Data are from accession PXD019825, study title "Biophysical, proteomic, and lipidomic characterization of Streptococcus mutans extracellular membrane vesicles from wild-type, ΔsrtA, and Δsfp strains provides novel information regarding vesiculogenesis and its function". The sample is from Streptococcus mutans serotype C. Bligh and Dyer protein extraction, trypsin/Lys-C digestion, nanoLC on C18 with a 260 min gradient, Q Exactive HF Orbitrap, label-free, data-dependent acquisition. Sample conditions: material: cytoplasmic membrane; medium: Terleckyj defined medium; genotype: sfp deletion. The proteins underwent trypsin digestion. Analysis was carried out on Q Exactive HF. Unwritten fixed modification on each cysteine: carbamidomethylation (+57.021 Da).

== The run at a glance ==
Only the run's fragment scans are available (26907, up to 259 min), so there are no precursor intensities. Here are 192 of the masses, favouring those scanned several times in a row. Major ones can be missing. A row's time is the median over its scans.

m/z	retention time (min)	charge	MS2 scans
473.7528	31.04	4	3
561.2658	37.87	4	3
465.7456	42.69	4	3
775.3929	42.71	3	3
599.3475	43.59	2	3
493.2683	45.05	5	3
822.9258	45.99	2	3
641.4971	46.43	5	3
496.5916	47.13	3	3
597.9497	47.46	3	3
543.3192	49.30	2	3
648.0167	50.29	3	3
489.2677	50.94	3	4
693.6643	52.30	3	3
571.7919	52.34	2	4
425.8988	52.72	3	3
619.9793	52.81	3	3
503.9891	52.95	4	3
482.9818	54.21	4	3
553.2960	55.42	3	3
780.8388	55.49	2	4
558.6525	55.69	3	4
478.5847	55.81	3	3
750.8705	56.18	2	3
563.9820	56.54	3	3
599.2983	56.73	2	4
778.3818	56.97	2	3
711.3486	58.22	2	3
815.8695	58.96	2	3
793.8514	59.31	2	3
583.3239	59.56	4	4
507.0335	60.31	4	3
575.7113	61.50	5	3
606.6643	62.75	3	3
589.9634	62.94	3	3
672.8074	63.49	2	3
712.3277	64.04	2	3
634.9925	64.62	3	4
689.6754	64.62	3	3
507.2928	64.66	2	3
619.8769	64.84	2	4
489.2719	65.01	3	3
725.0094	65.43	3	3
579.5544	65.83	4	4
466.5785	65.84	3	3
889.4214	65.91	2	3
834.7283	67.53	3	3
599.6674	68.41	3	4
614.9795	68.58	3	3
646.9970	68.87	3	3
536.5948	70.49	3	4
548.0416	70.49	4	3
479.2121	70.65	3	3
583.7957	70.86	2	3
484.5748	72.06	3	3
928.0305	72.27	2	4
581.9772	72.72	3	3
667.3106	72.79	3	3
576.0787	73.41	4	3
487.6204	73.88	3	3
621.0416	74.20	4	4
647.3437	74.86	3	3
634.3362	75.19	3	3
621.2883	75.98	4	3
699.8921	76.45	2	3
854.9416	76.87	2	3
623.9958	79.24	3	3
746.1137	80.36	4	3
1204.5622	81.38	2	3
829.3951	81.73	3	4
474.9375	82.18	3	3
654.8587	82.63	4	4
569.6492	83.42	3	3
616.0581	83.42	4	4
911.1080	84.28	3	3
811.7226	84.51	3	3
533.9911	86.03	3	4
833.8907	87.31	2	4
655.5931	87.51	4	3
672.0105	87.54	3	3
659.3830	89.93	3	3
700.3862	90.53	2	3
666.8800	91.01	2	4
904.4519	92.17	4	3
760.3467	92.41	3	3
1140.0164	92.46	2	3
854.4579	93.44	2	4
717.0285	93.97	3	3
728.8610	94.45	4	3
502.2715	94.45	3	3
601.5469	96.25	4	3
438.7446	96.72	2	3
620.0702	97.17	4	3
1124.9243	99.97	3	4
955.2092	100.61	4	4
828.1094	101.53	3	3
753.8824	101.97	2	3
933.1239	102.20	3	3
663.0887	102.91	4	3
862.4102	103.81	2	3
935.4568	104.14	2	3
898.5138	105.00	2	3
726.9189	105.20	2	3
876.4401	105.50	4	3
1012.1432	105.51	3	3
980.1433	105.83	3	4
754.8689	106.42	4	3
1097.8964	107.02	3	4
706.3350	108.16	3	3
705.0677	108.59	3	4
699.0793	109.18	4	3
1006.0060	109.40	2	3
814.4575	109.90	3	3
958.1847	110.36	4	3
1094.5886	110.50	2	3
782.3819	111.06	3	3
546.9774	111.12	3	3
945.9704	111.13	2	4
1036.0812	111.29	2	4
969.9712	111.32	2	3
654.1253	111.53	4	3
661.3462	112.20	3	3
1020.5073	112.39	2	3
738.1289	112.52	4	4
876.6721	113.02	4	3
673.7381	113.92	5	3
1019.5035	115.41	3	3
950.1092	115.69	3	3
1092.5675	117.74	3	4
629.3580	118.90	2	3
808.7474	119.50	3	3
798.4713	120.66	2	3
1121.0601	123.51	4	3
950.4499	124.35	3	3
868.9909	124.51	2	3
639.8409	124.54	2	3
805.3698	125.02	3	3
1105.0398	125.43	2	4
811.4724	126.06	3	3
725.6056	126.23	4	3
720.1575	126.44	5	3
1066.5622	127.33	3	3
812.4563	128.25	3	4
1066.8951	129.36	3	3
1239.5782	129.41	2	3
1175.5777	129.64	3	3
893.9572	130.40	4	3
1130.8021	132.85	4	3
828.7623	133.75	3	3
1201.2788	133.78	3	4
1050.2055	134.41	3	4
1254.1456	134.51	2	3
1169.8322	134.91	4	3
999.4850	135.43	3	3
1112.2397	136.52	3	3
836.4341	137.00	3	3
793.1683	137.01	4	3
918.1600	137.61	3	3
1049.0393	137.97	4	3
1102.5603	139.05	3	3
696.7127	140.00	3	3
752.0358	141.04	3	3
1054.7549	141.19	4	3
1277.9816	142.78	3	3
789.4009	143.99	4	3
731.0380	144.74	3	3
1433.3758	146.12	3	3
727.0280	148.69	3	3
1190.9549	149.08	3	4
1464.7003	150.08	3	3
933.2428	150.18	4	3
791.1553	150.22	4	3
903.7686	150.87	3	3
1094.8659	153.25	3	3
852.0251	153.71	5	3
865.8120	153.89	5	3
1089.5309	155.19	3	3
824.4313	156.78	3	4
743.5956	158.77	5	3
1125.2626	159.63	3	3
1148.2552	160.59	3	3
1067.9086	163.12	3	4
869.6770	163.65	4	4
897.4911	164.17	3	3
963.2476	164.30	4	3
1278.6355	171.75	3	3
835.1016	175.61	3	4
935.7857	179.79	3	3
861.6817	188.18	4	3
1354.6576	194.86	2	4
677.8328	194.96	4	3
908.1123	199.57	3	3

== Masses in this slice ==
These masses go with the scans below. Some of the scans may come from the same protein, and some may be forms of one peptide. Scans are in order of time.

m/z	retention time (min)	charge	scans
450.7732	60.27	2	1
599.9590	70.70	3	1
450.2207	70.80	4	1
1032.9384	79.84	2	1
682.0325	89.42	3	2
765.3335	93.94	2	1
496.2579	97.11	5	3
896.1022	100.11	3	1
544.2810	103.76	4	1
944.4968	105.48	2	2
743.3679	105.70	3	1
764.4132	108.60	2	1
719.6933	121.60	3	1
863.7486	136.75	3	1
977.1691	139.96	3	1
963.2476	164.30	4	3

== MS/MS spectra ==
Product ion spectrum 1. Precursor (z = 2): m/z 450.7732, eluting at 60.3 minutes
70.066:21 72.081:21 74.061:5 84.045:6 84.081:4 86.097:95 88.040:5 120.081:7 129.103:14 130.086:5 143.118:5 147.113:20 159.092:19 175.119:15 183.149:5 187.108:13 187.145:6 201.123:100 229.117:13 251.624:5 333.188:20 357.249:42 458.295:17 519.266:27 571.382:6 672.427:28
Annotation: a2 at 201.123; imm. L/I at 86.097; y3 at 357.249; y6 at 672.427; imm. P at 70.066; y1 at 147.113; y4 at 458.295; y1-H2O at 129.103; b2 at 229.117; y5 at 571.382; y1-NH3 at 130.086; a1 at 88.040; imm. T at 74.061; imm. K-NH3 at 84.081
Match: DLTLTPLK (almost certain)
From: Phosphotransferase family protein (IGS65_005795, A0AAX1K1D4)

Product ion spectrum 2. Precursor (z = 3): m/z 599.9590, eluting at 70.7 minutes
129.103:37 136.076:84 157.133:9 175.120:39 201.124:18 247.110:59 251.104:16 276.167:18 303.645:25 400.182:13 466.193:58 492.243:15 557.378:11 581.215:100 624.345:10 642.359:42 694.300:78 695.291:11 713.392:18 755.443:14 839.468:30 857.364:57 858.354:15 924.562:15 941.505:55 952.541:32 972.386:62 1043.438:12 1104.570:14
Annotation: y4 at 581.215; imm. Y at 136.076; y5 at 694.300; y7 at 972.386; y3 at 466.193; y6 at 857.364; b8 at 941.505; b5 at 642.359; y1 at 175.120; b6 at 755.443; b9 at 1104.570; y8 at 1043.438; b5-H2O at 624.345
Match: RKEIDLADYLDMCR (almost certain)
From: Isoleucine--tRNA ligase (ileS, Q8DVD3)

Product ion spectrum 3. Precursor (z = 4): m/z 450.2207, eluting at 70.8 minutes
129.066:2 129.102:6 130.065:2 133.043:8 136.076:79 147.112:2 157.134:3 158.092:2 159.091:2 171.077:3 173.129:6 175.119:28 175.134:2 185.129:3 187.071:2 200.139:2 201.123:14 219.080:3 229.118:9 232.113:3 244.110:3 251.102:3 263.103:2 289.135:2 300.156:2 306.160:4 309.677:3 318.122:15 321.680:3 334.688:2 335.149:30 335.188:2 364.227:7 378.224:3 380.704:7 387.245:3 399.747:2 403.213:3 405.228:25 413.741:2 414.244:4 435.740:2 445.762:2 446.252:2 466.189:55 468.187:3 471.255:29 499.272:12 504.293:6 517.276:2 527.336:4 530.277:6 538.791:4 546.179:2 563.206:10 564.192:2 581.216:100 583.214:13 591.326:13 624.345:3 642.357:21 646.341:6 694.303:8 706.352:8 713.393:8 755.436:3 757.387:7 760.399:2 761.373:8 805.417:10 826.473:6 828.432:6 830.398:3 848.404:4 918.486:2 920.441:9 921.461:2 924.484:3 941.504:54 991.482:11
Same neutral mass as scan 2, at another charge and at about the same time. Shared peaks include scan 2's b5, b6, b8, y1, y3, y4 and y5.
Annotation: y4 at 581.216; imm. Y at 136.076; y3 at 466.189; b8 at 941.504; y2 at 335.149; b8^2+ at 471.255; y1 at 175.119; b7-NH3^2+ at 405.228; b5 at 642.357; y2-NH3 at 318.122; int(ID-CO) at 201.123; y4-H2O at 563.206; int(ID) at 229.118; y5 at 694.303; imm. C(cam) at 133.043; b7 at 826.473; b4 at 527.336; b3 at 414.244; b6^2+ at 378.224; b5-H2O at 624.345; int(LA-CO) at 157.134; b6 at 755.436; int(LA) at 185.129; b8-NH3 at 924.484; b5^2+ at 321.680; int(DLA) at 300.156; y4-NH3 at 564.192; b7^2+ at 413.741; y1-NH3 at 158.092; int(AD) at 187.071
Match: RKEIDLADYLDMCR (almost certain)
From: Isoleucine--tRNA ligase (ileS, Q8DVD3)

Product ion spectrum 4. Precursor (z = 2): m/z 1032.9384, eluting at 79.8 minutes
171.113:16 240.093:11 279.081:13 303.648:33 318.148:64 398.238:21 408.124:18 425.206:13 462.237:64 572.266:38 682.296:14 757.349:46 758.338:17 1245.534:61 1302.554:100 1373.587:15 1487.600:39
Annotation: y11 at 1302.554; b3 at 318.148; y10 at 1245.534; y6 at 757.349; y4 at 572.266; int(M(+15.99)ME) at 408.124; b2 at 171.113; y12 at 1373.587; int(M(+15.99)M) at 279.081; y3 at 425.206
Match: GIM(+15.99)MENAGPDFEGQFYDK (highly likely)
From: Isoleucine--tRNA ligase (ileS, Q8DVD3)

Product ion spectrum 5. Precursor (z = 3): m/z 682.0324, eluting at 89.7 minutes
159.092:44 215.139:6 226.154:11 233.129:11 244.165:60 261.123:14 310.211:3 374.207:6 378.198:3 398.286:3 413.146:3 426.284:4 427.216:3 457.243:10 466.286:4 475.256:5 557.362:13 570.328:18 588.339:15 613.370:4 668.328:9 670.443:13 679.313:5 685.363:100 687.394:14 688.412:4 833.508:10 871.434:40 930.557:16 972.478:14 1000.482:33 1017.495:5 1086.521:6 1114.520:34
Annotation: b7 at 685.363; y2 at 244.165; imm. W at 159.092; b8 at 871.434; b10 at 1114.520; b9 at 1000.482; b6 at 570.328; y8 at 930.557; int(PYITL) at 588.339; int(PY) at 261.123; a9 at 972.478; y6 at 670.443; y5 at 557.362; int(PY-CO) at 233.129; y2-H2O at 226.154; y7 at 833.508; b7-NH3 at 668.328; a10 at 1086.521; int(IT) at 215.139; int(PYI) at 374.207; int(PYIT) at 475.256; b12-NH3^2+ at 679.313; b4 at 426.284; int(LVP) at 310.211; b8-H2O^2+ at 427.216; a4 at 398.286; int(YIT) at 378.198
Match: RLGVSGDWENPYITLVPK (almost certain)
From: Isoleucine--tRNA ligase (ileS, Q8DVD3)

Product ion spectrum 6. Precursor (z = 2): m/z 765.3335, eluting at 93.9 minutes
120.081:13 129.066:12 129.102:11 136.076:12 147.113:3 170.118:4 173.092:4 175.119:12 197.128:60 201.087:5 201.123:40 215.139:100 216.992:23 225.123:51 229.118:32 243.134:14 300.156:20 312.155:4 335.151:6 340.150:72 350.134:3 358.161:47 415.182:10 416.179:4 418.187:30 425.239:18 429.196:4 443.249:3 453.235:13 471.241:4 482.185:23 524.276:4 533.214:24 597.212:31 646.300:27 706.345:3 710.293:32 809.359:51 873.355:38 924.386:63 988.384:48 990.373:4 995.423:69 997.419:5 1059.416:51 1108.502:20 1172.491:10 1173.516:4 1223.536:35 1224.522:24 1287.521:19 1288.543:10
Annotation: a2 at 215.139; b3-H2O at 340.150; y8-CH4SO at 995.423; y7-CH4SO at 924.386; y8 at 1059.416; y6-CH4SO at 809.359; b2-H2O at 225.123; y7 at 988.384; b3 at 358.161; int(ID-CO) at 201.123; y6 at 873.355; y10-CH4SO at 1223.536; y5 at 710.293; int(ID) at 229.118; y4 at 597.212; y3-CH4SO at 418.187; y5-CH4SO at 646.300; y4-CH4SO at 533.214; y3 at 482.185; y9-CH4SO at 1108.502; int(DLA) at 300.156; y10 at 1287.521; b2 at 243.134; b4-H2O at 453.235; y1 at 175.119; imm. Y at 136.076; y9 at 1172.491; int(DLAD) at 415.182; y2 at 335.151; b4 at 471.241; b5-H2O at 524.276; a4 at 443.249; int(ADY) at 350.134
Match: EIDLADYLDM(+15.99)CR (almost certain)
From: Isoleucine--tRNA ligase (ileS, Q8DVD3)

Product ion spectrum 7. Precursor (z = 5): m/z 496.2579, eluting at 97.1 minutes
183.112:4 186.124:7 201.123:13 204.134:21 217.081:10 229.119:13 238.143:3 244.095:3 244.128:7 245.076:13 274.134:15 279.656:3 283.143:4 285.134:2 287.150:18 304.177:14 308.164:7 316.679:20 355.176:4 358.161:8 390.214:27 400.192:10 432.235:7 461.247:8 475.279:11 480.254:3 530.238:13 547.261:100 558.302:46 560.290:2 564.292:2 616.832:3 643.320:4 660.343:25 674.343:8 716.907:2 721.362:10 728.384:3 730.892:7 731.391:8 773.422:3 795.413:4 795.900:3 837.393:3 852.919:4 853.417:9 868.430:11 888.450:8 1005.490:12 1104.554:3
Annotation: b4 at 547.261; y5 at 558.302; y3 at 390.214; b5 at 660.343; y2 at 204.134; b2-NH3 at 287.150; b4^2+ at 274.134; b2 at 304.177; b4-NH3 at 530.238; int(DE) at 245.076; int(DI) at 229.119; int(DI-CO) at 201.123; y8 at 1005.490; y7 at 868.430; int(RQD) at 400.192; y6 at 721.362; int(DE-CO) at 217.081; y4 at 461.247; int(LDE) at 358.161; b7 at 888.450; y11^2+ at 674.343; y12^2+ iso1 at 731.391; y2-H2O at 186.124; int(DK) at 244.128; y12^2+ at 730.892; b3 at 432.235; b5-NH3 at 643.320; y13^2+ at 795.413; y14^2+ at 852.919; int(PAW) at 355.176; b12-NH3^2+ at 728.384; y9 at 1104.554; y5^2+ at 279.656; y10^2+ at 616.832; int(DKVH) at 480.254; b6 at 773.422; int(HF) at 285.134
Match: FRQDILDEIDKVHFYPAWGK (almost certain)
From: Isoleucine--tRNA ligase (ileS, Q8DVD3)

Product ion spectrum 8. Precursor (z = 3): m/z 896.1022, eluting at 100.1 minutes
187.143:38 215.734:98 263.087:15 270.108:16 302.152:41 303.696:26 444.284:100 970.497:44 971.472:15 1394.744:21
Annotation: y4 at 444.284; y17^2+ at 970.497; b3 at 302.152; y12 at 1394.744; int(GPD) at 270.108; int(MM) at 263.087
Match: GIMMENAGPDFEGQFYDKVLPTVK (about even)
From: Isoleucine--tRNA ligase (ileS, Q8DVD3), if the peptide is right

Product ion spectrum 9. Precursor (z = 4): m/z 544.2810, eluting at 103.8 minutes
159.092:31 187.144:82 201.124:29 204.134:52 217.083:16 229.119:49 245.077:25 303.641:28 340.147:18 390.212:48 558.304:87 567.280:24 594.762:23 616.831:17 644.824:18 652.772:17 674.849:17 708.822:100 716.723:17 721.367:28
Against scan 7, this peptide measures about 303.16 Da lighter. Recurring here: that scan's y2, y3, y5, y6 and y10^2+.
Annotation: y5 at 558.304; y2 at 204.134; int(DI) at 229.119; y3 at 390.212; imm. W at 159.092; int(DI-CO) at 201.124; y6 at 721.367; int(DE) at 245.077; b5-H2O at 567.280; b3-NH3 at 340.147; b11-H2O^2+ at 644.824; y10^2+ at 616.831; int(DE-CO) at 217.083
Match: QDILDEIDKVHFYPAWGK (highly likely)
From: Isoleucine--tRNA ligase (ileS, Q8DVD3)

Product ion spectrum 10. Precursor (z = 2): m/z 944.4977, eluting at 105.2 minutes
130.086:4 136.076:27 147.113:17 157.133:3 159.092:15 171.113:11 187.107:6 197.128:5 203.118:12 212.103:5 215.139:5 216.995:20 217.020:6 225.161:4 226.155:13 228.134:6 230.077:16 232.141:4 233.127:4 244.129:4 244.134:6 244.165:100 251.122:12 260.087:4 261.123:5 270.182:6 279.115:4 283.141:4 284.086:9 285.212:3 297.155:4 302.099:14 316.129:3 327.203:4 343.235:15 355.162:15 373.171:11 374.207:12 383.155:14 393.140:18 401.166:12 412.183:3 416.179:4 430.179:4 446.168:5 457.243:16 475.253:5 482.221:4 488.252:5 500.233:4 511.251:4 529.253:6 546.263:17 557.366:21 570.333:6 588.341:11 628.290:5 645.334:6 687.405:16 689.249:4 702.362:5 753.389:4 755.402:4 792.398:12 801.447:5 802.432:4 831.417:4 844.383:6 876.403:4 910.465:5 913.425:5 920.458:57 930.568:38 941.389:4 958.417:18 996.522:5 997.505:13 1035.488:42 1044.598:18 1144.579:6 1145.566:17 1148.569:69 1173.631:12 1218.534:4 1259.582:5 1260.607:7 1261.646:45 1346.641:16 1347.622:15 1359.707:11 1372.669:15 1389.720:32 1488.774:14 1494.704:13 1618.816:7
Compared with scan 5, this peptide measures about 156.09 Da lighter. Recurring here: that scan's y2, y5 and y8. Shifted by that mass: scan 5's b4 to 270.182 (b3 here), b9 to 844.383 (b8 here), b10 to 958.417 (b9 here).
Annotation: y2 at 244.165; y8 at 930.568; imm. Y at 136.076; y5 at 557.366; b9 at 958.417; y9 at 1044.598; y1 at 147.113; int(PYITLV) at 687.405; y3 at 343.235; imm. W at 159.092; y2-H2O at 226.155; y10 at 1173.631; int(PYI) at 374.207; b2 at 171.113; int(PYITL) at 588.341; y11 at 1359.707; y14 at 1618.816; b3 at 270.182; b6 at 529.253; b8 at 844.383; int(PYIT) at 475.253; int(SGDW) at 446.168; int(NPYI) at 488.252; int(GVS) at 244.129; b6-H2O at 511.251; b9-NH3 at 941.389; y1-NH3 at 130.086; b11 at 1218.534; int(SGD) at 260.087
Match: LGVSGDWENPYITLVPK (almost certain)
From: Isoleucine--tRNA ligase (ileS, Q8DVD3)
Probably mixed in: EGDVVQIIDGAFVGQEGR, charge 2, m/z 944.97; its peaks: y2 at 232.141; b3 at 302.099; b4 at 401.166; b5 at 500.233; y5 at 546.263; b6 at 628.290; y6 at 645.334; y7 at 792.398; y9 at 920.458; y10 at 1035.488; y11 at 1148.569; y12 at 1261.646; y13 at 1389.720; y14 at 1488.774

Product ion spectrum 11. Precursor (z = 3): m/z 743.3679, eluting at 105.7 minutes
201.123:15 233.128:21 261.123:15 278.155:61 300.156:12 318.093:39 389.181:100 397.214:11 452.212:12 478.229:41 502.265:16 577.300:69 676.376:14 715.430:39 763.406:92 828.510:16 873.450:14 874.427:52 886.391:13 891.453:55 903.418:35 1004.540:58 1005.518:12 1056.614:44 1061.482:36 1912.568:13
Annotation: y3-H2O at 389.181; y7 at 763.406; y5 at 577.300; y2 at 278.155; y9 at 1004.540; y8 at 891.453; y8-NH3 at 874.427; y4 at 478.229; b10 at 1061.482; int(PYQI) at 502.265; y2-NH3 at 261.123; int(IS) at 201.123; y8-H2O at 873.450; y6 at 676.376; int(VAE) at 300.156
Match: SAPYQISENAYLQSVVAEMK (highly likely)
From: Phosphotransferase family protein (IGS65_005795, A0AAX1K1D4)

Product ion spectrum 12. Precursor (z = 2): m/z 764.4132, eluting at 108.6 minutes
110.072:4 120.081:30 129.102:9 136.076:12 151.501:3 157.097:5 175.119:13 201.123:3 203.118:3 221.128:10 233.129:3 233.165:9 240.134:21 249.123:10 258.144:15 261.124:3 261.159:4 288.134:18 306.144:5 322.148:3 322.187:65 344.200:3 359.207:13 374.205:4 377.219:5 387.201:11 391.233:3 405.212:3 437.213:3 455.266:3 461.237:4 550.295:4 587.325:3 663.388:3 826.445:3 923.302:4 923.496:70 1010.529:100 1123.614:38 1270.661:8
Annotation: y8 at 1010.529; y7 at 923.496; y2 at 322.187; y9 at 1123.614; imm. F at 120.081; b3-H2O at 240.134; int(GTF-H2O) at 288.134; b3 at 258.144; y1 at 175.119; imm. Y at 136.076; b4-H2O at 387.201; int(TF-CO) at 221.128; int(TF) at 249.123; a2 at 129.102; int(FI-CO) at 233.165; b2 at 157.097; int(GTF) at 306.144; a4 at 377.219; int(ISPY) at 461.237; y4 at 550.295; int(FI) at 261.159; int(PYI) at 374.205; int(PY) at 261.124; y3 at 437.213; y5 at 663.388; y6 at 826.445; b4 at 405.212; int(PY-CO) at 233.129; int(IS) at 201.123
Match: VGTFISPYIIDFR (almost certain)
From: tetrahydrofolate synthase (IGS65_003380, A0AAX1K4V4)

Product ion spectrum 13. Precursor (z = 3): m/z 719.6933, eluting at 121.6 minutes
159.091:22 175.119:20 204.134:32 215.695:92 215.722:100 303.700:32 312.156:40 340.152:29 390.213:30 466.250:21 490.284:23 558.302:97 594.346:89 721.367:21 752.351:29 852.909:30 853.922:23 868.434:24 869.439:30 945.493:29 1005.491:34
Against scan 9, this peptide measures about 17.04 Da lighter. Shared peaks include that scan's y2, y3, y5 and y6.
Annotation: y5 at 558.302; a3 at 312.156; y8 at 1005.491; y2 at 204.134; y3 at 390.213; b3 at 340.152; y7 at 868.434; imm. W at 159.091; y6 at 721.367
Match: (-17.03)-QDILDEIDKVHFYPAWGK (highly likely)
From: Isoleucine--tRNA ligase (ileS, Q8DVD3)

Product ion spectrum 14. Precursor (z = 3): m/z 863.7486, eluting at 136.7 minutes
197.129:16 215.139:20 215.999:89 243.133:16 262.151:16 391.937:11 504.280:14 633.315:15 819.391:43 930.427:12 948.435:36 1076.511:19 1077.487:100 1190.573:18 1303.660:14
Annotation: y8 at 1077.487; y6 at 819.391; y7 at 948.435; a2 at 215.139; y9 at 1190.573; y2 at 262.151; b2 at 243.133; y5 at 633.315; y4 at 504.280; y10 at 1303.660; y7-H2O at 930.427
Match: ELESVQTEQLELLEEWEELSR (highly likely)
From: ABC transporter, ATP-binding protein (SMU_1431c, Q8DTC1)

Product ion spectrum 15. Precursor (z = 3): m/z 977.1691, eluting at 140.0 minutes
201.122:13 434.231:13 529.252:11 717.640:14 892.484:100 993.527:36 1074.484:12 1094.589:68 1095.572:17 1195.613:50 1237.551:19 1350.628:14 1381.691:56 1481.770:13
Annotation: y8 at 892.484; y10 at 1094.589; y12 at 1381.691; y11 at 1195.613; y9 at 993.527; b11 at 1237.551; b12 at 1350.628; y4 at 434.231; b10 at 1074.484; b5 at 529.252
Match: DGKDILDTDTYIVVWTTTPFTITASR (highly likely)
From: Isoleucine--tRNA ligase (ileS, Q8DVD3)

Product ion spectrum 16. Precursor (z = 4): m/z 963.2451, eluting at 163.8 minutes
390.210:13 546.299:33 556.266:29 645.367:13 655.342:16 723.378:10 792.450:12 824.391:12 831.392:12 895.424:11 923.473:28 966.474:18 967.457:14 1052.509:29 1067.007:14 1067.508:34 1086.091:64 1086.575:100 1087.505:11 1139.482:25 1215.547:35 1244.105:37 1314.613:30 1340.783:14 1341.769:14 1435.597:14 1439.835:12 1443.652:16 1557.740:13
Annotation: no assignments
Match: unidentified
A peptide near this m/z would explain some peaks: AVAGEAGVPFFSISGSDFVEMFVGVGASR, charge 3, m/z 964.14; its peaks: y4 at 390.210; y6 at 546.299; y7 at 645.367; b8 at 655.342; y9 at 923.473; y15 at 1557.740

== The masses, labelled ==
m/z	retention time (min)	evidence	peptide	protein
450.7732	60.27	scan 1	DLTLTPLK	Phosphotransferase family protein (A0AAX1K1D4)
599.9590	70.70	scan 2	RKEIDLADYLDMCR	ileS
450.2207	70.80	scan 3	RKEIDLADYLDMCR	ileS
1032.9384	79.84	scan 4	GIM(+15.99)MENAGPDFEGQFYDK	ileS
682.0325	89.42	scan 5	RLGVSGDWENPYITLVPK	ileS
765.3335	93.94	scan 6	EIDLADYLDM(+15.99)CR	ileS
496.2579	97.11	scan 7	FRQDILDEIDKVHFYPAWGK	ileS
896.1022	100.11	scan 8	GIMMENAGPDFEGQFYDKVLPTVK (uncertain)	ileS, if the peptide is right
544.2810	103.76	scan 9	QDILDEIDKVHFYPAWGK	ileS
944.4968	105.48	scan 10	LGVSGDWENPYITLVPK	ileS
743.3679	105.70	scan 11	SAPYQISENAYLQSVVAEMK	Phosphotransferase family protein (A0AAX1K1D4)
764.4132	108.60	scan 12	VGTFISPYIIDFR	tetrahydrofolate synthase (A0AAX1K4V4)
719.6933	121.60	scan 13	(-17.03)-QDILDEIDKVHFYPAWGK	ileS
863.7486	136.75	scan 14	ELESVQTEQLELLEEWEELSR	ABC transporter, ATP-binding protein (Q8DTC1)
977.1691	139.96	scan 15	DGKDILDTDTYIVVWTTTPFTITASR	ileS
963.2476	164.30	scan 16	unknown	-

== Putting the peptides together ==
- Scans 1 and 11: 2 peptides of Phosphotransferase family protein (IGS65_005795, A0AAX1K1D4). These scans cover residues 7-14 and 123-142 of its 260 residues.
- Scans 2, 3, 4, 5, 6, 7, 9, 10, 13 and 15: 8 peptides of Isoleucine--tRNA ligase (ileS, Q8DVD3). These scans cover residues 112-125, 141-158, 216-241, 354-371 and 419-438 of its 930 residues. Scan 8 may belong here too.